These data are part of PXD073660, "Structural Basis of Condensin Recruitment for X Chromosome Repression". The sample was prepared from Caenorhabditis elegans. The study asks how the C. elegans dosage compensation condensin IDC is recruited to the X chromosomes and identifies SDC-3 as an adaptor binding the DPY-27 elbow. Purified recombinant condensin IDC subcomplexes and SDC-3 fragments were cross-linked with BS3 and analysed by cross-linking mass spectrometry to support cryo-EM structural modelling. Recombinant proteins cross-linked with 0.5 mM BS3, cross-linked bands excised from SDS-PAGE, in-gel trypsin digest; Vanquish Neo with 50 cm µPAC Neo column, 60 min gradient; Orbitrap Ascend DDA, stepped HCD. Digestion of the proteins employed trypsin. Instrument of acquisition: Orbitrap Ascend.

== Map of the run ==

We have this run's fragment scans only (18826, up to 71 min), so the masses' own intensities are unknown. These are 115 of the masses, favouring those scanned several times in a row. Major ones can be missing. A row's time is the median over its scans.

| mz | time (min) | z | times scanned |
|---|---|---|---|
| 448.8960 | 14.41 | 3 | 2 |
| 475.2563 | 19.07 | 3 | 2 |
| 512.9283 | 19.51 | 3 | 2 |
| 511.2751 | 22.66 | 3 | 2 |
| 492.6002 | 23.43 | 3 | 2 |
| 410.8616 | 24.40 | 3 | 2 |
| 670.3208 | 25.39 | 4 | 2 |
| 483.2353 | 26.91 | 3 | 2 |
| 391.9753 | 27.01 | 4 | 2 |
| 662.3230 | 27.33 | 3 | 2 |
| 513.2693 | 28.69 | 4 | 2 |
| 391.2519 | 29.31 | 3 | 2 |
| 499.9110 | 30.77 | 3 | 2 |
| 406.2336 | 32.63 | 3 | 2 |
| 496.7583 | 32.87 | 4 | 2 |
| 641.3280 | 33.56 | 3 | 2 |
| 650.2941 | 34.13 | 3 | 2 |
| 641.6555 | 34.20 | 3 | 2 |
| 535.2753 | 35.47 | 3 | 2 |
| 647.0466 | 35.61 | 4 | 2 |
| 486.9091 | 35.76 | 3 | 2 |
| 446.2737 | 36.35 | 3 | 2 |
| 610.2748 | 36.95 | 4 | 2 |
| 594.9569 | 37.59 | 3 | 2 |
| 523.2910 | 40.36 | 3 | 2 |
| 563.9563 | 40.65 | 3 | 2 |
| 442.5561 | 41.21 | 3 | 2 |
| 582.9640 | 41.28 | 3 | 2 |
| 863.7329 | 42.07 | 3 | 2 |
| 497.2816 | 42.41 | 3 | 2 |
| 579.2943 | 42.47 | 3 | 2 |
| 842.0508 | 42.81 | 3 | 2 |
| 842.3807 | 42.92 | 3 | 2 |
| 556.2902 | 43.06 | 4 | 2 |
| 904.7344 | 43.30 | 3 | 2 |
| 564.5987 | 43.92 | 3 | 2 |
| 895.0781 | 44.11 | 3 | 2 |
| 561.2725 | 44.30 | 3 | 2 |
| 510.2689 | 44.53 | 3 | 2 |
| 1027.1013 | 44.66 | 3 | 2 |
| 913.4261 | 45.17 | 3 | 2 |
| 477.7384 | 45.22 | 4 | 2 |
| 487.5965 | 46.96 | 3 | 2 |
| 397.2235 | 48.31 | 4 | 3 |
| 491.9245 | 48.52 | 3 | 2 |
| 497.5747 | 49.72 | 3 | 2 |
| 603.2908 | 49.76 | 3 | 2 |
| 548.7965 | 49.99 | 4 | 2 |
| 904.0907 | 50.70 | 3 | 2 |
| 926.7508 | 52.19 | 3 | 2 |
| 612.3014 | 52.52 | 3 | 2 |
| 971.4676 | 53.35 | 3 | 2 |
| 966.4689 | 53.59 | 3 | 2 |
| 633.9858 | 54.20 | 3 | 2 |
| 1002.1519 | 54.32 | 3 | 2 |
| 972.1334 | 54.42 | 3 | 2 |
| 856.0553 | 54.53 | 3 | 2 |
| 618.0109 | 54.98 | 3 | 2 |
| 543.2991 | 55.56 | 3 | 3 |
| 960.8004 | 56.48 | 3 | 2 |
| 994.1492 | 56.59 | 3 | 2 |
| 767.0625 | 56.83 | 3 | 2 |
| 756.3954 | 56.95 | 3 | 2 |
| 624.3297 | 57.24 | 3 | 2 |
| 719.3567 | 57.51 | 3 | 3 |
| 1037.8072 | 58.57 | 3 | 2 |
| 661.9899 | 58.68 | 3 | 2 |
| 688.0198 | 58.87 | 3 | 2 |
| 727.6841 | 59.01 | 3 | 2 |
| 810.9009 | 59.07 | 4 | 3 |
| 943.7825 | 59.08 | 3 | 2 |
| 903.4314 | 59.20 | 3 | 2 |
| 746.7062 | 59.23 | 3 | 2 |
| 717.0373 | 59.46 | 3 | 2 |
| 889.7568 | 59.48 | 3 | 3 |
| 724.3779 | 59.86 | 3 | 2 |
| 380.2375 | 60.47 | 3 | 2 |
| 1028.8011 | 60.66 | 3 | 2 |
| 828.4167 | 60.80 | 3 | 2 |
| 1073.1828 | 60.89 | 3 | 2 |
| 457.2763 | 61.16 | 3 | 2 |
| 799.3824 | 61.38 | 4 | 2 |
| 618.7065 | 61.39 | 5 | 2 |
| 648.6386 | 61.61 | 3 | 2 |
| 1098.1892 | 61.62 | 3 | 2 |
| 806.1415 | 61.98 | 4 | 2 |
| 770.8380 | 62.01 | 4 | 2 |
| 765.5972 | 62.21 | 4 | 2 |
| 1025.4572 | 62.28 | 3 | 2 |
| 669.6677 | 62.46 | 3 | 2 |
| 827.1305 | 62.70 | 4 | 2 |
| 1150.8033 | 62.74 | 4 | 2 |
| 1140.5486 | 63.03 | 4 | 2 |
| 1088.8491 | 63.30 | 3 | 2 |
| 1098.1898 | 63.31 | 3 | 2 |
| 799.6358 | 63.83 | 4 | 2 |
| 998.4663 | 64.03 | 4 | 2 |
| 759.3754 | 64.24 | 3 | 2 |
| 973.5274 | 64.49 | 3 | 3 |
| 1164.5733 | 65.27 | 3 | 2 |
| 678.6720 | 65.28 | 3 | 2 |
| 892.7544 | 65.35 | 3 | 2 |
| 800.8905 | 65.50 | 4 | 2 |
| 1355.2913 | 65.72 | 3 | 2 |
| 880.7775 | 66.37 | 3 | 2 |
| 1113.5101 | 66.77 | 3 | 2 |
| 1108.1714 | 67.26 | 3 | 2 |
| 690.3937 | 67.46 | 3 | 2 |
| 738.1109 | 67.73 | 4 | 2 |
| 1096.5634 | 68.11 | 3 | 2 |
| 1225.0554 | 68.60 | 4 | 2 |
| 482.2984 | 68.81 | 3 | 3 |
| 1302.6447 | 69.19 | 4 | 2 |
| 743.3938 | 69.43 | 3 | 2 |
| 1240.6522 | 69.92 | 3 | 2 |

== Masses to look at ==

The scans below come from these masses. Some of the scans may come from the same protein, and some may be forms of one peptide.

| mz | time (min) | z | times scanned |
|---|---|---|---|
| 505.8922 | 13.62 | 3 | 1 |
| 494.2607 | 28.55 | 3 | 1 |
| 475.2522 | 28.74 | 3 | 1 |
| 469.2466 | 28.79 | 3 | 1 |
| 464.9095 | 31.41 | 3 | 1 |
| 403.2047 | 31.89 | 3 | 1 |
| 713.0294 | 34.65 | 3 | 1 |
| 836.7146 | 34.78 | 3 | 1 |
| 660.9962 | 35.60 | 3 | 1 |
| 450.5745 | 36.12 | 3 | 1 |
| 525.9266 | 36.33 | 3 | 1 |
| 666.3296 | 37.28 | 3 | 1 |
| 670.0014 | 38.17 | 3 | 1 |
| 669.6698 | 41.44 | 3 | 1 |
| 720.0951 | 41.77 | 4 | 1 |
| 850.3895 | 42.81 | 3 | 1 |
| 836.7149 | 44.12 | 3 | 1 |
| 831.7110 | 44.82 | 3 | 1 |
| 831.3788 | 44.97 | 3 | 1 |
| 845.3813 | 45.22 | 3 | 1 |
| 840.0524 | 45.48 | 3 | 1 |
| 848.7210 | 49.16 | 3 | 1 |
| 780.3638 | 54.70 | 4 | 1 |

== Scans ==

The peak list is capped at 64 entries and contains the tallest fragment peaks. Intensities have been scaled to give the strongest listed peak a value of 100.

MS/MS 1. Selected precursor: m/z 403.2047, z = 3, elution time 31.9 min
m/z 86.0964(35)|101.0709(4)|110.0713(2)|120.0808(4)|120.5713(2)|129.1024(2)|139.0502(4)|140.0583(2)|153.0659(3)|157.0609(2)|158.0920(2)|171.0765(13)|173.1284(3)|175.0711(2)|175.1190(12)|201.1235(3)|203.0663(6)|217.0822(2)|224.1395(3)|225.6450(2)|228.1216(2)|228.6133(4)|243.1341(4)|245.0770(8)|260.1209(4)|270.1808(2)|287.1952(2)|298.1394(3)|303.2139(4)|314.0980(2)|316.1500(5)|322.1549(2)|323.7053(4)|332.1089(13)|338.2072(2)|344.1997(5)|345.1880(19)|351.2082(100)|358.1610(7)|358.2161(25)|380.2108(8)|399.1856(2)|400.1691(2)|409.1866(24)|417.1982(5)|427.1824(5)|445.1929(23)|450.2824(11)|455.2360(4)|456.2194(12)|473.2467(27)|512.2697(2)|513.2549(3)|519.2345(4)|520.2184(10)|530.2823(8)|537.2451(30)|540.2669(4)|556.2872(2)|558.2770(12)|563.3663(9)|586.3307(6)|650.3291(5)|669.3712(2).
Assignment: LSDELLQSM[Oxidation]R
Certainty: 99%
Explained peaks: 86.0964: L/I immonium; 101.0709: Q immonium; 153.0659: y2-NH3 2+; 158.0920: y1-NH3; 173.1284: a2; 175.1190: y1; 201.1235: b2; 260.1209: y4-H2O 2+; 298.1394: b3-H2O; 314.0980: int SDE-H2O; 316.1500: b3; 322.1549: y2; 332.1089: int SDE; 345.1880: y3-CH4SO; 358.1610: int DEL; 409.1866: y3; 417.1982: a4; 427.1824: b4-H2O; 445.1929: b4; 473.2467: y4-CH4SO; 519.2345: y4-H2O; 520.2184: y4-NH3; 530.2823: a5; 537.2451: y4; 540.2669: b5-H2O; 558.2770: b5; 586.3307: y5-CH4SO; 650.3291: y5

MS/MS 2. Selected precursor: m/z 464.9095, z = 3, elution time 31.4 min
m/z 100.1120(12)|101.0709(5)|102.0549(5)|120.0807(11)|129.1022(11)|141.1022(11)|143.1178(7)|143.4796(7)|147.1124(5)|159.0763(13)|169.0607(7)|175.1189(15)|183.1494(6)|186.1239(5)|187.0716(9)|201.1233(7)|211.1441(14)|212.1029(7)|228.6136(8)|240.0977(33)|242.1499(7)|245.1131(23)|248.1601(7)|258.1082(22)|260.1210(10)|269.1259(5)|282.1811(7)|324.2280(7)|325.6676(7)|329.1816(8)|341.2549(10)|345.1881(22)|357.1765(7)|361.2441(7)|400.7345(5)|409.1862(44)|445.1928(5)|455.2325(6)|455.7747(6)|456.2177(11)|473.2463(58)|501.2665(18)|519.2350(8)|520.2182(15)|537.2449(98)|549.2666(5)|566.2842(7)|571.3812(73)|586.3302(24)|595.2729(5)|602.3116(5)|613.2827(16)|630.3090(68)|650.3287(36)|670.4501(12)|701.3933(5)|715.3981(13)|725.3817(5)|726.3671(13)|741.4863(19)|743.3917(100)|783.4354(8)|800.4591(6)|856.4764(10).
Against scan 1, the neutral mass is about 185.11 Da heavier. Recurring here: that scan's y1, y3, y4 and y5. Moved by the same mass: that scan's b3 to 501.2665 (b4 here), b4 to 630.3090 (b5 here), b5 to 743.3917 (b6 here).
Assignment: K[Carbamidomethyl]LSDELLQSM[Oxidation]R
Certainty: 65%
Runners-up: [Carbamidomethyl]-KLSDELLQSM[Oxidation]R (20%)
Explained peaks for the first candidate: 101.0709: Q immonium; 102.0549: E immonium; 141.1022: b2-H2O 2+; 175.1189: y1; 201.1233: int LS; 242.1499: int LQ; 260.1210: y4-H2O 2+; 269.1259: y4 2+; 282.1811: b2-NH3; 325.6676: y5 2+; 329.1816: int LQS; 345.1881: y3-CH4SO; 409.1862: y3; 445.1928: int LSDE; 473.2463: y4-CH4SO; 501.2665: b4; 519.2350: y4-H2O; 520.2182: y4-NH3; 537.2449: y4; 586.3302: y5-CH4SO; 602.3116: a5; 613.2827: b5-NH3; 630.3090: b5; 650.3287: y5; 715.3981: a6; 725.3817: b6-H2O; 726.3671: b6-NH3; 743.3917: b6; 856.4764: b7

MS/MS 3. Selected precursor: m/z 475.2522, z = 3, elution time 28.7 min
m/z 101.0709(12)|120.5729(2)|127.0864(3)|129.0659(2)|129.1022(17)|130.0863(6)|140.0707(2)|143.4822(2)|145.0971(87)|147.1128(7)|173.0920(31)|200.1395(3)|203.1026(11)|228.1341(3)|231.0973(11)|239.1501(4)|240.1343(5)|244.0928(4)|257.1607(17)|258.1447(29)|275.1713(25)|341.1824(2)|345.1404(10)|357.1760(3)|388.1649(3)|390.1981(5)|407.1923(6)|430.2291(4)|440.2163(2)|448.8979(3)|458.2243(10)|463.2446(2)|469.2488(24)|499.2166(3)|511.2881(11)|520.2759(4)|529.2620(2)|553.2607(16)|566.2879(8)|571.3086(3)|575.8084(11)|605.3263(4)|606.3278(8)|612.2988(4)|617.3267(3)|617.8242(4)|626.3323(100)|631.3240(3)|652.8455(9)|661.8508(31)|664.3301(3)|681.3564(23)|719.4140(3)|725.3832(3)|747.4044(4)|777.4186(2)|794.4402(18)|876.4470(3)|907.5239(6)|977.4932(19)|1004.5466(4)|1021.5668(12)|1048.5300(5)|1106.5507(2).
Assignment: TATENLIKYDQK
Certainty: 99%
Explained peaks: 101.0709: Q immonium; 129.1022: y1-H2O; 130.0863: y1-NH3; 145.0971: a2; 147.1128: y1; 173.0920: b2; 200.1395: int NL-CO; 203.1026: int TE-CO; 228.1341: int NL; 231.0973: int TE; 244.0928: int EN; 257.1607: y2-H2O; 258.1447: y2-NH3; 275.1713: y2; 341.1824: y5 2+; 345.1404: int TEN; 357.1760: int ENL; 390.1981: y3; 407.1923: int KYD; 458.2243: int TENL; 469.2488: precursor-H2O 3+; 499.2166: b5-H2O; 511.2881: y8 2+; 520.2759: int IKYD; 553.2607: y4; 566.2879: b10-H2O 2+; 575.8084: y9 2+; 612.2988: b6-H2O; 617.3267: y10-H2O 2+; 617.8242: y10-NH3 2+; 626.3323: y10 2+; 652.8455: y11-H2O 2+; 661.8508: y11 2+; 664.3301: y5-NH3; 681.3564: y5; 725.3832: b7-H2O; 777.4186: y6-NH3; 794.4402: y6; 907.5239: y7; 1004.5466: y8-NH3; 1021.5668: y8

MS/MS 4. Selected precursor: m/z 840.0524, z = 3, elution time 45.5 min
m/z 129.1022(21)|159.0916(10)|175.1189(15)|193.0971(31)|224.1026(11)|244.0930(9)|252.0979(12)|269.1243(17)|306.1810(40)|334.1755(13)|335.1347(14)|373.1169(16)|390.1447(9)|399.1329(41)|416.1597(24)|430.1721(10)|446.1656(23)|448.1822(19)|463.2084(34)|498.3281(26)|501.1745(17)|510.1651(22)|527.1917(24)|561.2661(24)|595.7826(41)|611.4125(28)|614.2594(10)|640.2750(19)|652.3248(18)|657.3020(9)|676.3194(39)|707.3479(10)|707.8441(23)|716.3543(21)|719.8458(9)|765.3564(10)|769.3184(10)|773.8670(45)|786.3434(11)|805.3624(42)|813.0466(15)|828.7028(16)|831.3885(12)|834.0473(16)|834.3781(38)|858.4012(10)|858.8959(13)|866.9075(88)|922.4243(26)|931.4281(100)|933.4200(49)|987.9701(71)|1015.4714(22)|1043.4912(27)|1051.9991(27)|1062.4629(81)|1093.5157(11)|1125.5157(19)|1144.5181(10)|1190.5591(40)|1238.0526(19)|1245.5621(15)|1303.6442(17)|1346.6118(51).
Assignment: [Delta:H(2)C(2)]-QNM[Oxidation]QLEWDQLKEQENVC[Carbamidomethyl]QR
Certainty: 25%
Explained peaks: 159.0916: W immonium; 175.1189: y1; 244.0930: int DQ; 252.0979: b2-NH3; 269.1243: b2; 390.1447: int NM[Oxidation]Q; 399.1329: b3-NH3; 416.1597: b3; 430.1721: int WDQ; 463.2084: y3; 527.1917: b4-NH3; 595.7826: y9 2+; 640.2750: b5-NH3; 652.3248: y10 2+; 657.3020: b5; 676.3194: y5; 707.3479: y11-H2O 2+; 707.8441: y11-NH3 2+; 716.3543: y11 2+; 719.8458: b11-H2O 2+; 765.3564: y12-NH3 2+; 769.3184: b6-NH3; 773.8670: y12 2+; 786.3434: b6; 805.3624: y6; 834.0473: precursor-H2O 3+; 834.3781: precursor-NH3 3+; 858.4012: y13-NH3 2+; 858.8959: y13-NH3 2+ isotope; 866.9075: y13 2+; 922.4243: y14-H2O 2+; 931.4281: y14 2+; 933.4200: y7; 987.9701: y15 2+; 1043.4912: y16-NH3 2+; 1051.9991: y16 2+; 1062.4629: y8; 1093.5157: y17-CH4SO 2+; 1125.5157: y17 2+; 1190.5591: y9; 1303.6442: y10

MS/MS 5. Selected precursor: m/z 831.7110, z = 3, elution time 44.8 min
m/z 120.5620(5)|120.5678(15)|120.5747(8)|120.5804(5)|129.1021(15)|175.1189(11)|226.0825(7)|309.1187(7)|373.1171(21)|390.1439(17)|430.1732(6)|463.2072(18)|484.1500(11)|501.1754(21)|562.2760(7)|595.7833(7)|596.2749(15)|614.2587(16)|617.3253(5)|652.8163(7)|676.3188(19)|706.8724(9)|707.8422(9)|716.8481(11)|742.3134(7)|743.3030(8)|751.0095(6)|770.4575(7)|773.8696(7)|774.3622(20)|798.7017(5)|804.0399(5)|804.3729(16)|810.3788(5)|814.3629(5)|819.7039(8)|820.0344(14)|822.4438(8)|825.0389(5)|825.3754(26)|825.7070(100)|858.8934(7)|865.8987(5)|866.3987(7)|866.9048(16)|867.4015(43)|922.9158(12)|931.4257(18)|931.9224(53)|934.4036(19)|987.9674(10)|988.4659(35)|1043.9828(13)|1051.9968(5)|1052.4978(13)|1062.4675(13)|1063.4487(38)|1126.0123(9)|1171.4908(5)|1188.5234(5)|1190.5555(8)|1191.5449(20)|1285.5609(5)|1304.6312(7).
Assignment: QNM[Oxidation]QLEWDQLKEQ[Deamidated]ENVC[Carbamidomethyl]QR
Certainty: 95%
Explained peaks: 175.1189: y1; 226.0825: b2-NH3; 373.1171: b3-NH3; 390.1439: b3; 430.1732: int WDQ; 463.2072: y3; 501.1754: b4-NH3; 562.2760: y4; 596.2749: y9 2+; 614.2587: b5-NH3; 652.8163: y10 2+; 676.3188: y5; 707.8422: y11-H2O 2+; 716.8481: y11 2+; 742.3134: b6-H2O; 743.3030: b6-NH3; 751.0095: y17 3+; 774.3622: y12 2+; 810.3788: precursor-CH4SO 3+; 825.7070: precursor-H2O 3+; 858.8934: y13-NH3 2+; 867.4015: y13 2+; 922.9158: y14-H2O 2+; 931.9224: y14 2+; 934.4036: y7; 988.4659: y15 2+; 1043.9828: y16-NH3 2+; 1052.4978: y16 2+; 1063.4487: y8; 1126.0123: y17 2+; 1171.4908: b9-H2O; 1191.5449: y9; 1285.5609: b10-NH3; 1304.6312: y10

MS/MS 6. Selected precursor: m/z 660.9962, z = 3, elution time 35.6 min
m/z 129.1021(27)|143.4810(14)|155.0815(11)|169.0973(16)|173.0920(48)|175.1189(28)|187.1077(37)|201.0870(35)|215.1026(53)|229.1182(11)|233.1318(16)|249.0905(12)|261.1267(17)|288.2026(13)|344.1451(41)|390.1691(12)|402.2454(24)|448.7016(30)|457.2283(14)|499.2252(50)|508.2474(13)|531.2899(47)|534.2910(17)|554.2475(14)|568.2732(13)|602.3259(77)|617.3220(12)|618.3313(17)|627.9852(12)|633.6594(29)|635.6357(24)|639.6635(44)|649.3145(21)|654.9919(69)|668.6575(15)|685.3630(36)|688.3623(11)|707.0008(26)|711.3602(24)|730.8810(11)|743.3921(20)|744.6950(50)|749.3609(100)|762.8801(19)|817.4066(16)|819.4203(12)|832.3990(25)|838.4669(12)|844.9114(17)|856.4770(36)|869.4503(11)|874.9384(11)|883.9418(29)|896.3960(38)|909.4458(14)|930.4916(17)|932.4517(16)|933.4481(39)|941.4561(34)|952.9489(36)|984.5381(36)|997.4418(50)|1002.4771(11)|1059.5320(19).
Assignment: VDELKGTLQTM[Oxidation]M[Oxidation]AENIR
Certainty: 99%
Explained peaks: 173.0920: int AE-CO; 175.1189: y1; 187.1077: a2; 201.0870: int AE; 215.1026: b2; 249.0905: int TM[Oxidation]; 288.2026: y2; 344.1451: b3; 402.2454: y3; 448.7016: y7 2+; 457.2283: b4; 499.2252: y8 2+; 531.2899: y4; 534.2910: b10-H2O 2+; 554.2475: y9-H2O 2+; 602.3259: y5; 639.6635: precursor-CH4SO 3+; 654.9919: precursor-H2O 3+; 685.3630: y6-CH4SO; 730.8810: y13-CH4SO 2+; 743.3921: b7; 749.3609: y6; 762.8801: y13 2+; 819.4203: y14 2+; 832.3990: y7-CH4SO; 838.4669: b8-H2O; 856.4770: b8; 874.9384: y15-H2O 2+; 883.9418: y15 2+; 896.3960: y7; 932.4517: y16-H2O 2+; 933.4481: y8-CH4SO; 941.4561: y16 2+; 984.5381: b9; 997.4418: y8

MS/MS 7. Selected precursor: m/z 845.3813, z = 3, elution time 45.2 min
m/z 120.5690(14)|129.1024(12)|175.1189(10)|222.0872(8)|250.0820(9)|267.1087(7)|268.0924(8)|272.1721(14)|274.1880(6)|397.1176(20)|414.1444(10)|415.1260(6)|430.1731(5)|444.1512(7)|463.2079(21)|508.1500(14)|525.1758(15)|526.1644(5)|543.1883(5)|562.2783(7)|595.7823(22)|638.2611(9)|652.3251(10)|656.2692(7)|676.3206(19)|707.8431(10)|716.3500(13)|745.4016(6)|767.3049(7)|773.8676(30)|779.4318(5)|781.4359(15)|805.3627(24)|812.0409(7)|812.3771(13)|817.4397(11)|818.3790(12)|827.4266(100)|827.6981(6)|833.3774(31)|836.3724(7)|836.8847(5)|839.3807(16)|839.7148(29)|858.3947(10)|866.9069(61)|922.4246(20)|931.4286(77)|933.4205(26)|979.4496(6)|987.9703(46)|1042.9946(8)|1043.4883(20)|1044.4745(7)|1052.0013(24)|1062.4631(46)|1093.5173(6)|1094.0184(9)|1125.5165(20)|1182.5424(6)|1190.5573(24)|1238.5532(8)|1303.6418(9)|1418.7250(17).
Assignment: unknown

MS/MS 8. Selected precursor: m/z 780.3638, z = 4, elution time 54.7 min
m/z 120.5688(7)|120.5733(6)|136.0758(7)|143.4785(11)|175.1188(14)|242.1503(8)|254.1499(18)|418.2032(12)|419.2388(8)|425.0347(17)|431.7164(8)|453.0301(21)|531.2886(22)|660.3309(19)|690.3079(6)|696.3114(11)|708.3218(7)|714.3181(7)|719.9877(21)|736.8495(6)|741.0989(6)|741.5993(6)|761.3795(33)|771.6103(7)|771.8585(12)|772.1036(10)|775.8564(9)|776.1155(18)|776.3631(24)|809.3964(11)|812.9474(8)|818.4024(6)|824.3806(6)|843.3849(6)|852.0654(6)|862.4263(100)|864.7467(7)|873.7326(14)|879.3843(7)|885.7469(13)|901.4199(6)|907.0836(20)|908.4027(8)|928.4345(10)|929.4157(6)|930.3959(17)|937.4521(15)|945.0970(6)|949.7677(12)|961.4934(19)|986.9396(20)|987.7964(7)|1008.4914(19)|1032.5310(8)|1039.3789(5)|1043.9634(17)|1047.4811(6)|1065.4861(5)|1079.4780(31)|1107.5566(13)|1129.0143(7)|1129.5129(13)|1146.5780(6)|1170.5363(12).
Assignment: GTLQTM[Oxidation]MAENIRDNTELNAVTTELQDR with a potassium ion in place of a proton (+37.956 Da) (unlocalised)
Certainty: 45%
Runners-up: GTLQTMM[Oxidation]AENIRDNTELNAVTTELQDR plus a potassium ion in place of a proton (+37.956 Da), site not determined (45%)
Explained peaks for the first candidate: 175.1188: y1; 242.1503: int LQ; 254.1499: b3-H2O; 418.2032: y3; 431.7164: y7 2+; 531.2886: y4; 660.3309: y5; 761.3795: y6; 775.8564: precursor-H2O 4+; 776.1155: precursor-NH3 4+; 776.3631: precursor-NH3 4+ isotope; 824.3806: y21 3+; 862.4263: y7; 907.0836: y23 3+; 930.3959: b16 2+; 949.7677: y24 3+; 961.4934: y8; 986.9396: b17 2+; 1032.5310: y9; 1043.9634: b18 2+; 1079.4780: b19 2+; 1129.0143: b20 2+; 1129.5129: b20 2+ isotope; 1146.5780: y10; 1170.5363: y20 2+

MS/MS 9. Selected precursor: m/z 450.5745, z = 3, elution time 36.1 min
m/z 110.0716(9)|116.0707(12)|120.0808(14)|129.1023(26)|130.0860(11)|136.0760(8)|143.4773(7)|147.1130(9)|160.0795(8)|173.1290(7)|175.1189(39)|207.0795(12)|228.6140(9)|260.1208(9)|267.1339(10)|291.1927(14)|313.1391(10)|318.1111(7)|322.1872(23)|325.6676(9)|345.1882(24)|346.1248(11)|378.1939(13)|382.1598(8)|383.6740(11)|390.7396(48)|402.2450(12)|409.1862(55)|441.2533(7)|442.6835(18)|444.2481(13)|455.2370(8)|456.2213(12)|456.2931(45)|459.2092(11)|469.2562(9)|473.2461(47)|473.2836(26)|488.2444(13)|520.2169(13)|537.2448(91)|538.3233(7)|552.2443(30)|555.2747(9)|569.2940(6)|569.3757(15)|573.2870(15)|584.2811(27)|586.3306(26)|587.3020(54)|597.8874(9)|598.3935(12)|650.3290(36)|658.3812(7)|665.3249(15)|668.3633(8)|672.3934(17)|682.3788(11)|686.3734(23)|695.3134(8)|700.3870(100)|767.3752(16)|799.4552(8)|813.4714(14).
Compared with scan 1, this peptide measures about 142.11 Da heavier. The peaks in common include that scan's y1, y3, y4 and y5. Shifted by that mass: scan 1's b4 to 587.3020 (b5 here), b5 to 700.3870 (b6 here).
Assignment: KLSDE[Methyl]LLQSM[Oxidation]R
Certainty: 85%
Explained peaks: 175.1189: y1; 260.1208: y4-H2O 2+; 325.6676: y5 2+; 345.1882: y3-CH4SO; 346.1248: int SDE[Methyl]; 409.1862: y3; 444.2481: b4; 459.2092: int LSDE[Methyl]; 473.2461: y4-CH4SO; 520.2169: y4-NH3; 537.2448: y4; 569.2940: b5-H2O; 586.3306: y5-CH4SO; 587.3020: b5; 650.3290: y5; 672.3934: a6; 682.3788: b6-H2O; 700.3870: b6; 813.4714: b7

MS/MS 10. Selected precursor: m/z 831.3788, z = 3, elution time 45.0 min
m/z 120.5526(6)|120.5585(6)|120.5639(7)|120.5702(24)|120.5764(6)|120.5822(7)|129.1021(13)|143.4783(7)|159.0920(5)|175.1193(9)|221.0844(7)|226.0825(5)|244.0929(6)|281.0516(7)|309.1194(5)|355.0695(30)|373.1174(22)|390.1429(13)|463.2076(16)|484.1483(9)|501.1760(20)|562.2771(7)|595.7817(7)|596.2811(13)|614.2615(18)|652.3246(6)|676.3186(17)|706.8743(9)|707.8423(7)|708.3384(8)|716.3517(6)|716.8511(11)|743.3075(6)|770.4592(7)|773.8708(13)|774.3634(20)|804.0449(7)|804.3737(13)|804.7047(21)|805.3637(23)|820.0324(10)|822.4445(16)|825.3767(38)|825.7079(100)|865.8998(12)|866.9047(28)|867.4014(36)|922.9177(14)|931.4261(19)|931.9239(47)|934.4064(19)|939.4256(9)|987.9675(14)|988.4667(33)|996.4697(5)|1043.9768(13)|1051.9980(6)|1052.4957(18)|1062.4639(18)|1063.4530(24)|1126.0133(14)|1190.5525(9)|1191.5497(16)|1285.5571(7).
Compared with scan 5, this peptide measures about 1.00 Da lighter. Recurring here: scan 5's b3, y1, y3, y4 and y5. Shifted by that mass, divided by the ion's charge: that scan's y8 to 1062.4639, y9 to 1190.5525, y9 2+ to 595.7817, y10 2+ to 652.3246, y11 2+ to 716.3517.
Assignment: QNM[Oxidation]QLEWDQLKEQENVC[Carbamidomethyl]QR
Certainty: 98%
Explained peaks: 159.0920: W immonium; 175.1193: y1; 226.0825: b2-NH3; 244.0929: int DQ; 373.1174: b3-NH3; 390.1429: b3; 463.2076: y3; 501.1760: b4-NH3; 562.2771: y4; 595.7817: y9 2+; 614.2615: b5-NH3; 652.3246: y10 2+; 676.3186: y5; 707.8423: y11-NH3 2+; 708.3384: y11-NH3 2+ isotope; 716.3517: y11 2+; 743.3075: b6-NH3; 773.8708: y12 2+; 805.3637: y6; 825.3767: precursor-H2O 3+; 825.7079: precursor-NH3 3+; 866.9047: y13 2+; 867.4014: y13 2+ isotope; 922.9177: y14-NH3 2+; 931.4261: y14 2+; 987.9675: y15 2+; 1051.9980: y16 2+; 1062.4639: y8; 1190.5525: y9; 1285.5571: b10-NH3

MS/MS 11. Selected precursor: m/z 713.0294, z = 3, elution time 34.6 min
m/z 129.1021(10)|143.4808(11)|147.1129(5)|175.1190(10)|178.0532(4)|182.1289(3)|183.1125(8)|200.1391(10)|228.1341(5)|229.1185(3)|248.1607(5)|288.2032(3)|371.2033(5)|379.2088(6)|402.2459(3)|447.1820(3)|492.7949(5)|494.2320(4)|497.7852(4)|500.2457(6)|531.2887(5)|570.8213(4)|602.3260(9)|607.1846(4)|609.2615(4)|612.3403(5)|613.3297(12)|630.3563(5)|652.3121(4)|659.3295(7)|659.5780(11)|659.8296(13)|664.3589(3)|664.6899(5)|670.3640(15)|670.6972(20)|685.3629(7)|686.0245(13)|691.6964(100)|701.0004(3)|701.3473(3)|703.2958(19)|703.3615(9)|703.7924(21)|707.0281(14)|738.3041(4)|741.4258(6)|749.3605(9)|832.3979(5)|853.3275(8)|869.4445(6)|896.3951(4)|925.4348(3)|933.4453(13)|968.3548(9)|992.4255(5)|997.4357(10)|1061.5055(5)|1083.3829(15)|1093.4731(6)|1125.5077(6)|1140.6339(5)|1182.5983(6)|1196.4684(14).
Relative to scan 6, this peptide measures about 156.10 Da heavier. Recurring here: scan 6's y1, y2, y3, y4, y5, y6, y7 and y8. Shifted by that mass: scan 6's b2 to 371.2033 (b3 here), b3 to 500.2457 (b4 here), b4 to 613.3297 (b5 here), b9 to 1140.6339 (b10 here).
Assignment: RVDELKGTLQTM[Oxidation]M[Oxidation]AENIR
Certainty: 99%
Explained peaks: 175.1190: y1; 288.2032: y2; 371.2033: b3; 402.2459: y3; 497.7852: b9-H2O 2+; 500.2457: b4; 531.2887: y4; 570.8213: b10 2+; 602.3260: y5; 612.3403: b11-H2O 2+; 613.3297: b5; 685.3629: y6-CH4SO; 691.6964: precursor-CH4SO 3+; 707.0281: precursor-H2O 3+; 741.4258: b6; 749.3605: y6; 832.3979: y7-CH4SO; 896.3951: y7; 925.4348: b16 2+; 933.4453: y8-CH4SO; 997.4357: y8; 1061.5055: y9-CH4SO; 1125.5077: y9; 1140.6339: b10

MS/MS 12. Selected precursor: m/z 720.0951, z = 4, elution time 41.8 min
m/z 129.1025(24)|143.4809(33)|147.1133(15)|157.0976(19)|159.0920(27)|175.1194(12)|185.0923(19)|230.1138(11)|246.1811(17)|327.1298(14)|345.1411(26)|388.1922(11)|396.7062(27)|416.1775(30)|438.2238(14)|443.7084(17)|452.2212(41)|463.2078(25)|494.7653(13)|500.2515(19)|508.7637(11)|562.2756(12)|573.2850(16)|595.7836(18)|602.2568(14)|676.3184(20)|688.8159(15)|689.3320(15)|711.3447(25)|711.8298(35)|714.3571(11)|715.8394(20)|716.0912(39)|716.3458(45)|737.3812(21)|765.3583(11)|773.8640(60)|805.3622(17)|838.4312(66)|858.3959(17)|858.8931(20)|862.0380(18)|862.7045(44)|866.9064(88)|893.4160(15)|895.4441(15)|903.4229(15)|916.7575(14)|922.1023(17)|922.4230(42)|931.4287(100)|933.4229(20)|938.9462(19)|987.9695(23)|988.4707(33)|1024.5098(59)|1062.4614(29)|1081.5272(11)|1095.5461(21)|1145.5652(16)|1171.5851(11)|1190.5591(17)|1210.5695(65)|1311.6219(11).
Relative to scan 10, this peptide measures about 385.24 Da heavier. The peaks in common include scan 10's y6, y8, y9, y9 2+, y12 2+, y13 2+, y14 2+ and y15 2+.
Assignment: ISK[Carbamidomethyl]QNM[Oxidation]QLEWDQLKEQENVC[Carbamidomethyl]QR
Certainty: 60%
Runners-up: [Carbamidomethyl]-ISKQNM[Oxidation]QLEWDQLKEQENVC[Carbamidomethyl]QR (5%)
Explained peaks for the first candidate: 159.0920: W immonium; 175.1194: y1; 388.1922: b6 2+; 443.7084: b7-NH3 2+; 452.2212: b7 2+; 463.2078: y3; 500.2515: b8-NH3 2+; 508.7637: b8 2+; 562.2756: y4; 573.2850: b9 2+; 595.7836: y9 2+; 676.3184: y5; 715.8394: precursor-NH3 4+; 716.0912: precursor-NH3 4+ isotope; 716.3458: precursor-NH3 4+ 2nd isotope; 765.3583: y12-NH3 2+; 773.8640: y12 2+; 805.3622: y6; 858.3959: y13-NH3 2+; 858.8931: y13-NH3 2+ isotope; 866.9064: y13 2+; 922.1023: y21 3+; 922.4230: y14-H2O 2+; 931.4287: y14 2+; 933.4229: y7; 987.9695: y15 2+; 988.4707: y15 2+ isotope; 1062.4614: y8; 1145.5652: b9; 1190.5591: y9

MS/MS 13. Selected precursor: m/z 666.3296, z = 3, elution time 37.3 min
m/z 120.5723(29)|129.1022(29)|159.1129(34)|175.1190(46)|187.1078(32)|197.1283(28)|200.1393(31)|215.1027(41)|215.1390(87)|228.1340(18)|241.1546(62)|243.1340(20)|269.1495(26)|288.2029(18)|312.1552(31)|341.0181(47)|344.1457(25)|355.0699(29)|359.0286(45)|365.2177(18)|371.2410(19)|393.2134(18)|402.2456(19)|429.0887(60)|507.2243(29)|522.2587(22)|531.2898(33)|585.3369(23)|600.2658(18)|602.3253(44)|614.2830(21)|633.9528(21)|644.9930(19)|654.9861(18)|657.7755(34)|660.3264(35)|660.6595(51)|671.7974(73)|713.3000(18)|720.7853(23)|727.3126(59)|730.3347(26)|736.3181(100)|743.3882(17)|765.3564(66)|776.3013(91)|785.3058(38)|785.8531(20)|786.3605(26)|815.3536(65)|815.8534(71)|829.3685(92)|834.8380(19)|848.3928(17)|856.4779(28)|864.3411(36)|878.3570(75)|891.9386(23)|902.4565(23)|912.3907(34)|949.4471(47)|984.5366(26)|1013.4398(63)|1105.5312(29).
Compared with scan 6, the neutral mass is about 16.00 Da heavier. Recurring here: that scan's b7, b8, b9, y1, y2, y3, y4 and y5. Shifted by that mass, divided by the ion's charge: that scan's y6 to 765.3564, y7 to 912.3907, y8 to 1013.4398, y8 2+ to 507.2243, y15 2+ to 891.9386.
Assignment: VDELKGTLQTM[Oxidation]M[Dioxidation]AENIR
Certainty: 90%
Explained peaks: 175.1190: y1; 187.1078: a2; 215.1027: b2; 288.2029: y2; 344.1457: b3; 402.2456: y3; 507.2243: y8 2+; 531.2898: y4; 602.3253: y5; 644.9930: precursor-CH4SO 3+; 660.3264: precursor-H2O 3+; 660.6595: precursor-H2O 3+ isotope; 743.3882: b7; 765.3564: y6; 848.3928: y7-CH4SO; 856.4779: b8; 891.9386: y15 2+; 912.3907: y7; 949.4471: y16 2+; 984.5366: b9; 1013.4398: y8

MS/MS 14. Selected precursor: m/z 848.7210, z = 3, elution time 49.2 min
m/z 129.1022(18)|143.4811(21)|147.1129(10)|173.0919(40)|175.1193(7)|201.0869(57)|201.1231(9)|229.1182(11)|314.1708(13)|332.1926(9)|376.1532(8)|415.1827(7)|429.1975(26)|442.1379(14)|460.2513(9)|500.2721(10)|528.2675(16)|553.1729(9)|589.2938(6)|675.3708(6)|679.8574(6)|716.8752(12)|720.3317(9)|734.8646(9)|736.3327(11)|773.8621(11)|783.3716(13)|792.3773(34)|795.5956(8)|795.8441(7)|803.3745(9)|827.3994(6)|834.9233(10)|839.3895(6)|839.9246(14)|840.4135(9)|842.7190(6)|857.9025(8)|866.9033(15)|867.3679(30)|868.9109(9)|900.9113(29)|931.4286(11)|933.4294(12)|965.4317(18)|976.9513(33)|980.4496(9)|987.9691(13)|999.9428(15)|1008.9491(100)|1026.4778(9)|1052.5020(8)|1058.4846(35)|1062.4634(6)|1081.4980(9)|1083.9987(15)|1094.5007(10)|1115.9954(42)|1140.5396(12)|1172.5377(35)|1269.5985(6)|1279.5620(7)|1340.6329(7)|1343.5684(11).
Assignment: AELDVSESELKDM[Oxidation]TIM[Oxidation]MEQGQK
Certainty: 90%
Runners-up: AELDVSESELKDM[Oxidation]TIMM[Oxidation]EQGQK (10%)
Explained peaks for the first candidate: 129.1022: y1-H2O; 147.1129: y1; 173.0919: a2; 201.0869: b2; 201.1231: int LD-CO; 229.1182: int LD; 314.1708: b3; 332.1926: y3; 429.1975: b4; 460.2513: y4; 500.2721: a5; 528.2675: b5; 589.2938: y5; 720.3317: y6; 736.3327: y12 2+; 803.3745: y7-CH4SO; 839.3895: b15 2+; 842.7190: precursor-H2O 3+; 867.3679: y7; 868.9109: y15-CH4SO 2+; 900.9113: y15 2+; 933.4294: y16-CH4SO 2+; 965.4317: y16 2+; 976.9513: y17-CH4SO 2+; 980.4496: y8; 999.9428: y17-H2O 2+; 1008.9491: y17 2+; 1026.4778: y18-CH4SO 2+; 1058.4846: y18 2+; 1081.4980: y9; 1083.9987: y19-CH4SO 2+; 1115.9954: y19 2+; 1140.5396: y20-CH4SO 2+; 1172.5377: y20 2+; 1279.5620: y11-CH4SO; 1343.5684: y11

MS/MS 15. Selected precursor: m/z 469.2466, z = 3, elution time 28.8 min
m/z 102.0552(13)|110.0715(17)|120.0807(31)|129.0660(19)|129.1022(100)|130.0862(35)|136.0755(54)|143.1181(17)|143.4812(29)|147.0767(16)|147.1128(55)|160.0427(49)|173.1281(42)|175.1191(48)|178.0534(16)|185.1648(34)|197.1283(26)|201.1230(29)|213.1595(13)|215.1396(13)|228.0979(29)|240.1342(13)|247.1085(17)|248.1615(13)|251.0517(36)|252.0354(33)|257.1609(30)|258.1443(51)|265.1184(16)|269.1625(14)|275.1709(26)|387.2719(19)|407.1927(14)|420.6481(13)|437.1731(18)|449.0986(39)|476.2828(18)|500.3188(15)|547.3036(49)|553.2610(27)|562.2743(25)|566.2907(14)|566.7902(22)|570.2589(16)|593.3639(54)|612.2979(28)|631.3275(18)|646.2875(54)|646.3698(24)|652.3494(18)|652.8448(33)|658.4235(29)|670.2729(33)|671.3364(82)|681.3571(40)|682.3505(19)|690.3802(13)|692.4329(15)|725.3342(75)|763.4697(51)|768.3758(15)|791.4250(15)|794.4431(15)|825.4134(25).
Against scan 3, this peptide measures about 18.02 Da lighter. Shared peaks include that scan's y1, y2, y4, y5 and y6. Moved by the same mass, divided by the ion's charge: that scan's y11 2+ to 652.8448.
Assignment: TAT[Dehydrated]ENLIKYDQK
Certainty: 50%
Runners-up: TATE[Dehydrated]NLIKYDQK (25%); T[Dehydrated]ATENLIKYDQK (5%)
Explained peaks for the first candidate: 102.0552: E immonium; 129.1022: y1-H2O; 130.0862: y1-NH3; 136.0755: Y immonium; 147.1128: y1; 257.1609: y2-H2O; 258.1443: y2-NH3; 275.1709: y2; 407.1927: int KYD; 553.2610: y4; 566.2907: b10 2+; 612.2979: b6; 652.8448: y11 2+; 681.3571: y5; 794.4431: y6

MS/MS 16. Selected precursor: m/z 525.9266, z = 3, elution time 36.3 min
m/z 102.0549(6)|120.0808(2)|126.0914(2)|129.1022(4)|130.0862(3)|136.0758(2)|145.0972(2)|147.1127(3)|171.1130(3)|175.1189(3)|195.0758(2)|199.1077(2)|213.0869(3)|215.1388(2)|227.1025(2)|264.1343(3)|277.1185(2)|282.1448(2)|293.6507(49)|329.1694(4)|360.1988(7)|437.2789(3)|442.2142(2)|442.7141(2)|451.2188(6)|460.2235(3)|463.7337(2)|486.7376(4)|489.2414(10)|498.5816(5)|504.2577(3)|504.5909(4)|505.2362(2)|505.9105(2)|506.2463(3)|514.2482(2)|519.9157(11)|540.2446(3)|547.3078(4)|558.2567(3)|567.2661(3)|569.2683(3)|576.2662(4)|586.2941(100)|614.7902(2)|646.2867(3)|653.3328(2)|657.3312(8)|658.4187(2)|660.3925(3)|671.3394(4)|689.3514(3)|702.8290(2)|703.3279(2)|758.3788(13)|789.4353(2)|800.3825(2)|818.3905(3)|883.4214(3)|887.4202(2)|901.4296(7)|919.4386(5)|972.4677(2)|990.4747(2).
Assignment: [Acetyl]-EKFEIETAPENAR
Certainty: 90%
Explained peaks: 102.0549: E immonium; 120.0808: F immonium; 175.1189: y1; 199.1077: int PE-CO; 227.1025: int PE; 277.1185: int FE; 282.1448: b2-H2O; 293.6507: y5 2+; 329.1694: y6 2+; 360.1988: y3; 451.2188: b7-H2O 2+; 460.2235: b7 2+; 486.7376: b8-H2O 2+; 489.2414: y4; 558.2567: b4-H2O; 569.2683: y5-NH3; 576.2662: b4; 586.2941: y5; 657.3312: y6; 671.3394: b5-H2O; 689.3514: b5; 758.3788: y7; 800.3825: b6-H2O; 818.3905: b6; 887.4202: y8; 901.4296: b7-H2O; 919.4386: b7; 972.4677: b8-H2O; 990.4747: b8

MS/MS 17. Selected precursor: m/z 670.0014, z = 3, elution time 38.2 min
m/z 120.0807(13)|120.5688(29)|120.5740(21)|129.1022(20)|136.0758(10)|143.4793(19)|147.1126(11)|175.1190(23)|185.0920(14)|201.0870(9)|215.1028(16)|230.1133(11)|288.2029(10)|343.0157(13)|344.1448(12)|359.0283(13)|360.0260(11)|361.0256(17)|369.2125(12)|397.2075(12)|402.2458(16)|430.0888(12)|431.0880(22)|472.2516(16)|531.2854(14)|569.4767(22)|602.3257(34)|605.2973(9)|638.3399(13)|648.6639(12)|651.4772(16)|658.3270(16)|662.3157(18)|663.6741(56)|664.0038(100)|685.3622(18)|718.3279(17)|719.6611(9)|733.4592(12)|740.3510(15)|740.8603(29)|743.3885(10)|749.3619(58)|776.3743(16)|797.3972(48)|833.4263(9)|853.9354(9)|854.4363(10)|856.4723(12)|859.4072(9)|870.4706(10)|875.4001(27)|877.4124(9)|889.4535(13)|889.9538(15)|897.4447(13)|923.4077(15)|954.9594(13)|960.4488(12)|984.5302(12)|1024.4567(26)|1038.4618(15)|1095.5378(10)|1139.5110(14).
Assignment: unassigned

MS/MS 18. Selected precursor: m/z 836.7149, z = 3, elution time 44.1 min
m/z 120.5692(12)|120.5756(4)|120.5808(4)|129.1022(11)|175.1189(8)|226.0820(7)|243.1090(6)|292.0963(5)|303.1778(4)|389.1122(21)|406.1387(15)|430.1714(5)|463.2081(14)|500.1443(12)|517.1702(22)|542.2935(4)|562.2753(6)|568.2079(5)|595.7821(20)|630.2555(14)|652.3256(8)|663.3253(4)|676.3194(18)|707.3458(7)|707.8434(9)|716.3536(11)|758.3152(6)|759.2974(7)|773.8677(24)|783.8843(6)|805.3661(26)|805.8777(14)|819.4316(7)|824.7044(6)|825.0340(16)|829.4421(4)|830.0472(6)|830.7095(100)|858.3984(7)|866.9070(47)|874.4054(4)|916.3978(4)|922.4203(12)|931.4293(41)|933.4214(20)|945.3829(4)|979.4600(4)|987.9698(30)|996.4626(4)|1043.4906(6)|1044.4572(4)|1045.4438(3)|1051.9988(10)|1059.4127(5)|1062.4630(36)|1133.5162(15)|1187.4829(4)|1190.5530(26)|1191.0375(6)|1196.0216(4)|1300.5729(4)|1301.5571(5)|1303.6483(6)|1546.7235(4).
Against scan 10, this peptide measures about 16.01 Da heavier. The peaks in common include scan 10's y9 2+, y10 2+, y11 2+, y12 2+, y13 2+, y14 2+, y15 2+ and y16 2+.
Assignment: QNM[Dioxidation]QLEWDQLKEQENVC[Carbamidomethyl]QR
Certainty: 90%
Explained peaks: 175.1189: y1; 226.0820: b2-NH3; 243.1090: b2; 292.0963: int M[Dioxidation]Q; 303.1778: y2; 389.1122: b3-NH3; 406.1387: b3; 430.1714: int WDQ; 463.2081: y3; 517.1702: b4-NH3; 562.2753: y4; 595.7821: y9 2+; 630.2555: b5-NH3; 652.3256: y10 2+; 676.3194: y5; 707.3458: y11-H2O 2+; 707.8434: y11-NH3 2+; 716.3536: y11 2+; 758.3152: b6-H2O; 759.2974: b6-NH3; 773.8677: y12 2+; 805.3661: y6; 830.7095: precursor-H2O 3+; 858.3984: y13-NH3 2+; 866.9070: y13 2+; 916.3978: y7-NH3; 922.4203: y14-H2O 2+; 931.4293: y14 2+; 933.4214: y7; 945.3829: b7-NH3; 979.4600: y15-NH3 2+; 987.9698: y15 2+; 1043.4906: y16-NH3 2+; 1044.4572: y8-H2O; 1045.4438: y8-NH3; 1051.9988: y16 2+; 1059.4127: b8-H2O; 1062.4630: y8; 1133.5162: y17 2+; 1187.4829: b9-H2O; 1190.5530: y9; 1300.5729: b10-H2O; 1301.5571: b10-NH3; 1303.6483: y10; 1546.7235: y12

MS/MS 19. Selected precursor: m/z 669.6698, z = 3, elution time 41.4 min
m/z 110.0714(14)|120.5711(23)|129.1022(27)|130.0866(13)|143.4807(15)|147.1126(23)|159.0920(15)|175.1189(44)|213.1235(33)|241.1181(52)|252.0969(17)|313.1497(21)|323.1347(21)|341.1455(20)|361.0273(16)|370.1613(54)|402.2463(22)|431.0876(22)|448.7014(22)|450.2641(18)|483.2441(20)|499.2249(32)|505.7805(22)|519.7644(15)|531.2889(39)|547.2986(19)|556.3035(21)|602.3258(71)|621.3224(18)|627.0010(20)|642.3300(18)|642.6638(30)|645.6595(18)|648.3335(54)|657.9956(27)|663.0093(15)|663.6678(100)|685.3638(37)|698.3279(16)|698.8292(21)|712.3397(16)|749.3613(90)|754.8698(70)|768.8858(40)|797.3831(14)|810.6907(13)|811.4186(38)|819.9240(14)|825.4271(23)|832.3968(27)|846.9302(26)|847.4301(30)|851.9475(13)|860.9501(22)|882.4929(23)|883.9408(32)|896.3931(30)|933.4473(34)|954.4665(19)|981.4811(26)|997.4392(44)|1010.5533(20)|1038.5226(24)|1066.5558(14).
Relative to scan 6, the neutral mass is about 26.02 Da heavier. Shared peaks include scan 6's y1, y3, y4, y5 and y6.
Assignment: [Acetyl]-VDELKGTLQTMM[Oxidation]AENIR
Certainty: 70%
Explained peaks: 175.1189: y1; 402.2463: y3; 531.2889: y4; 602.3258: y5; 648.3335: precursor-CH4SO 3+; 663.6678: precursor-H2O 3+; 685.3638: y6-CH4SO; 749.3613: y6; 811.4186: y14 2+

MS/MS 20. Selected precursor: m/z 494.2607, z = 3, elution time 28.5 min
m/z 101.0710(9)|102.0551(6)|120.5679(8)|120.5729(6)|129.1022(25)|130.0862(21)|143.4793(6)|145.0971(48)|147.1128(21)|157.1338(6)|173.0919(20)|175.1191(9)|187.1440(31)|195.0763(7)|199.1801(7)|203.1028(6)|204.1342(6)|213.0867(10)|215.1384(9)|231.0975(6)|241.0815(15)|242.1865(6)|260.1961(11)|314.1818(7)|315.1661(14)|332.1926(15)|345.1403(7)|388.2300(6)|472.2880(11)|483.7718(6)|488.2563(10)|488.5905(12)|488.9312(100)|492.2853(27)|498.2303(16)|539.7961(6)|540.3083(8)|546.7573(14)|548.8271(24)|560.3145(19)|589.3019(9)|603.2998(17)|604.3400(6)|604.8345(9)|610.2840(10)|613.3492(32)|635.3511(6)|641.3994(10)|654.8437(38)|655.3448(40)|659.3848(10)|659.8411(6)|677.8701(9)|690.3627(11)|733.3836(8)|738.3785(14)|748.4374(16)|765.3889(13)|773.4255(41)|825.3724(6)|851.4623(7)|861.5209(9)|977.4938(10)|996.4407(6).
Assignment: no confident match

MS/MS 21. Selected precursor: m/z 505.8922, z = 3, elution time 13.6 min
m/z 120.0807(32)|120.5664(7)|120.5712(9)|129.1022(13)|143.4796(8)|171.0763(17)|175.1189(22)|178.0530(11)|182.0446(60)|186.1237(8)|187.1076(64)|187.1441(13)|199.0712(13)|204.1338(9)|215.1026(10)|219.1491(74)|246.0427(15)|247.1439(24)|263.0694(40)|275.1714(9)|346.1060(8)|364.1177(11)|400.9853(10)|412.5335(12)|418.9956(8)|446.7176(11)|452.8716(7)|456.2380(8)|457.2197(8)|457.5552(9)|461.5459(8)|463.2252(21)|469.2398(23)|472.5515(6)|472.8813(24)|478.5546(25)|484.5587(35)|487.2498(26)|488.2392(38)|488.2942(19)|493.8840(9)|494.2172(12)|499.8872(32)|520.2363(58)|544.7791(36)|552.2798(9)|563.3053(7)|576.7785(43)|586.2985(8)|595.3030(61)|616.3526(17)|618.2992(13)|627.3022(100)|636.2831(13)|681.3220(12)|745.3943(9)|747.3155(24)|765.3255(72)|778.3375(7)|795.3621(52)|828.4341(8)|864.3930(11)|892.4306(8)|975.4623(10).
Assignment: DM[Oxidation]TIMM[Dioxidation]EQGQKR
Certainty: 65%
Runners-up: DM[Oxidation]TIM[Dioxidation]MEQGQKR (25%)
Explained peaks for the first candidate: 175.1189: y1; 199.0712: b2-CH4SO; 263.0694: b2; 346.1060: b3-H2O; 364.1177: b3; 484.5587: precursor-CH4SO 3+; 488.2942: y4; 499.8872: precursor-H2O 3+; 520.2363: y8 2+; 576.7785: y9 2+; 616.3526: y5; 618.2992: y10-H2O 2+; 627.3022: y10 2+; 745.3943: y6

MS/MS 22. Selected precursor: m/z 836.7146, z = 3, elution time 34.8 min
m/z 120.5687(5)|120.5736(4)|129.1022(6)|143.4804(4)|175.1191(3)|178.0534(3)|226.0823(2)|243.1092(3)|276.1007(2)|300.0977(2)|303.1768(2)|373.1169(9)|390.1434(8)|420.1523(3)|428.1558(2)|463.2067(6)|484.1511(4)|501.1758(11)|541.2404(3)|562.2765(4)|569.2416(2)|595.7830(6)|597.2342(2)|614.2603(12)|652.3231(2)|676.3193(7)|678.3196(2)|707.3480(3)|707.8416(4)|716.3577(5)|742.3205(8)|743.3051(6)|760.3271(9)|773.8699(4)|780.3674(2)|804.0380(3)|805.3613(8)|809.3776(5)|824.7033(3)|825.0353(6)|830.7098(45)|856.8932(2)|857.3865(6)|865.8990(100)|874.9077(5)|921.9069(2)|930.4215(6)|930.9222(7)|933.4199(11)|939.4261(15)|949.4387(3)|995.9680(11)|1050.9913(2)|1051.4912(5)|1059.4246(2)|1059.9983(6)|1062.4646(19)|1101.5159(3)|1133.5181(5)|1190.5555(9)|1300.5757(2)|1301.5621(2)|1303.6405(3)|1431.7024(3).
Compared with scan 10, the neutral mass is about 16.01 Da heavier. Recurring here: that scan's y5, y6, y8, y9, y9 2+, y10 2+, y11 2+ and y12 2+. Shifted by that mass, divided by the ion's charge: that scan's y13 2+ to 874.9077, y14 2+ to 939.4261, y15 2+ to 995.9680, y16 2+ to 1059.9983.
Assignment: QNM[Oxidation]QLEW[Oxidation]DQLKEQENVC[Carbamidomethyl]QR
Certainty: 90%
Explained peaks: 175.1191: y1; 226.0823: b2-NH3; 243.1092: b2; 276.1007: int M[Oxidation]Q; 303.1768: y2; 373.1169: b3-NH3; 390.1434: b3; 463.2067: y3; 501.1758: b4-NH3; 562.2765: y4; 595.7830: y9 2+; 614.2603: b5-NH3; 652.3231: y10 2+; 676.3193: y5; 707.3480: y11-H2O 2+; 707.8416: y11-NH3 2+; 716.3577: y11 2+; 742.3205: b6-H2O; 743.3051: b6-NH3; 760.3271: b6; 773.8699: y12 2+; 805.3613: y6; 830.7098: precursor-H2O 3+; 865.8990: y13-H2O 2+; 874.9077: y13 2+; 930.4215: y14-H2O 2+; 930.9222: y14-H2O 2+ isotope; 933.4199: y7; 939.4261: y14 2+; 995.9680: y15 2+; 1050.9913: y16-H2O 2+; 1051.4912: y16-NH3 2+; 1059.4246: b8-H2O; 1059.9983: y16 2+; 1062.4646: y8; 1101.5159: y17-CH4SO 2+; 1133.5181: y17 2+; 1190.5555: y9; 1303.6405: y10; 1431.7024: y11

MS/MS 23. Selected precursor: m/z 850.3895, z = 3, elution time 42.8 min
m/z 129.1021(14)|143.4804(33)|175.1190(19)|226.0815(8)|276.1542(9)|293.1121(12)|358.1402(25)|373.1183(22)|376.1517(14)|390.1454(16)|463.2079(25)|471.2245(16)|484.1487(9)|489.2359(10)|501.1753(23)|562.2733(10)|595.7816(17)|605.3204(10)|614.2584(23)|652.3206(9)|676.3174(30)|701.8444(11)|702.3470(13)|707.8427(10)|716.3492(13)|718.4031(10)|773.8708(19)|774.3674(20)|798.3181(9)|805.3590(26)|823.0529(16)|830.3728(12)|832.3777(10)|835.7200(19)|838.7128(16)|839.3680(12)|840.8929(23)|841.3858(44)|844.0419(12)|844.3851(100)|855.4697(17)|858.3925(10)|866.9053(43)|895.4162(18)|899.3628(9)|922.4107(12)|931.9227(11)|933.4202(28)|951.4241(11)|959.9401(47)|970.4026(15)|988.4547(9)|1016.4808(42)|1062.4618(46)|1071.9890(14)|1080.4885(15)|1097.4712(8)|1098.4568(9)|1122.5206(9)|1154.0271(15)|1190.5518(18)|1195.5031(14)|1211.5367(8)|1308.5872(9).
Relative to scan 22, this peptide measures about 41.02 Da heavier. Recurring here: scan 22's y6, y7, y8, y9, y9 2+, y10 2+, y11 2+ and y12 2+. Moved by the same mass, divided by the ion's charge: scan 22's y14 2+ to 959.9401, y15 2+ to 1016.4808, y17 2+ to 1154.0271.
Assignment: QNM[Oxidation]QLE[Carbamidomethyl]WDQLKEQENVC[Carbamidomethyl]QR
Certainty: 70%
Runners-up: QNM[Oxidation]QLEWD[Carbamidomethyl]QLKEQENVC[Carbamidomethyl]QR (5%)
Explained peaks for the first candidate: 175.1190: y1; 226.0815: b2-NH3; 373.1183: b3-NH3; 390.1454: b3; 463.2079: y3; 501.1753: b4-NH3; 562.2733: y4; 595.7816: y9 2+; 614.2584: b5-NH3; 652.3206: y10 2+; 676.3174: y5; 707.8427: y11-NH3 2+; 716.3492: y11 2+; 773.8708: y12 2+; 774.3674: y12 2+ isotope; 805.3590: y6; 844.3851: precursor-H2O 3+; 858.3925: y13-NH3 2+; 866.9053: y13 2+; 933.4202: y7; 951.4241: y14-NH3 2+; 959.9401: y14 2+; 1016.4808: y15 2+; 1062.4618: y8; 1071.9890: y16-NH3 2+; 1154.0271: y17 2+; 1190.5518: y9

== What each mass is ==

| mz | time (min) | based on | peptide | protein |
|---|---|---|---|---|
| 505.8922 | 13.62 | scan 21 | DM[Oxidation]TIMM[Dioxidation]EQGQKR (site uncertain) | dpy-27 |
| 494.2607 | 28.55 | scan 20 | unassigned | - |
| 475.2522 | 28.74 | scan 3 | TATENLIKYDQK | dpy-27 |
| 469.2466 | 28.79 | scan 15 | TAT[Dehydrated]ENLIKYDQK (site uncertain) | dpy-27 |
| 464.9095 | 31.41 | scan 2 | K[Carbamidomethyl]LSDELLQSM[Oxidation]R (site uncertain) | dpy-27 |
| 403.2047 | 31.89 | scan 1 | LSDELLQSM[Oxidation]R | dpy-27 |
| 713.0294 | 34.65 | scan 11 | RVDELKGTLQTM[Oxidation]M[Oxidation]AENIR | dpy-27 |
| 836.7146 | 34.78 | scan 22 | QNM[Oxidation]QLEW[Oxidation]DQLKEQENVC[Carbamidomethyl]QR | dpy-27 |
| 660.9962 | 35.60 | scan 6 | VDELKGTLQTM[Oxidation]M[Oxidation]AENIR | dpy-27 |
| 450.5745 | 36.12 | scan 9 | KLSDE[Methyl]LLQSM[Oxidation]R | dpy-27 |
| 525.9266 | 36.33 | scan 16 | [Acetyl]-EKFEIETAPENAR | dpy-27 |
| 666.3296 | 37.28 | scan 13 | VDELKGTLQTM[Oxidation]M[Dioxidation]AENIR | dpy-27 |
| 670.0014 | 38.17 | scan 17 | unassigned | - |
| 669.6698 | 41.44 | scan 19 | [Acetyl]-VDELKGTLQTMM[Oxidation]AENIR (uncertain) | dpy-27, if the peptide is right |
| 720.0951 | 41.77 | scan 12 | ISK[Carbamidomethyl]QNM[Oxidation]QLEWDQLKEQENVC[Carbamidomethyl]QR (uncertain) | dpy-27, if the peptide is right |
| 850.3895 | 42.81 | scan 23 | QNM[Oxidation]QLE[Carbamidomethyl]WDQLKEQENVC[Carbamidomethyl]QR (uncertain) | dpy-27, if the peptide is right |
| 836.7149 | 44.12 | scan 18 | QNM[Dioxidation]QLEWDQLKEQENVC[Carbamidomethyl]QR | dpy-27 |
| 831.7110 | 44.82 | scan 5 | QNM[Oxidation]QLEWDQLKEQ[Deamidated]ENVC[Carbamidomethyl]QR | dpy-27 |
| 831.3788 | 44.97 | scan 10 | QNM[Oxidation]QLEWDQLKEQENVC[Carbamidomethyl]QR | dpy-27 |
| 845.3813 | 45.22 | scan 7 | unassigned | - |
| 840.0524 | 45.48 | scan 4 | [Delta:H(2)C(2)]-QNM[Oxidation]QLEWDQLKEQENVC[Carbamidomethyl]QR (only a guess) | dpy-27, if the peptide is right |
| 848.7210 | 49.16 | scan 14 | AELDVSESELKDM[Oxidation]TIM[Oxidation]MEQGQK (site uncertain) | dpy-27 |
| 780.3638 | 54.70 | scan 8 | GTLQTM[Oxidation]MAENIRDNTELNAVTTELQDR with a potassium ion in place of a proton (+37.956 Da) (unlocalised) (site uncertain) | dpy-27 |

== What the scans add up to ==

- Scans 1, 2, 3, 5, 6, 8, 9, 10, 11, 13, 14, 15, 16, 18, 21 and 22: 10 peptides of Chromosome condensation protein dpy-27 (dpy-27, P48996). These scans cover residues 433-445, 449-479, 493-503 and 506-560 of its 1469 residues. Scans 4, 12, 19 and 23 may belong here too.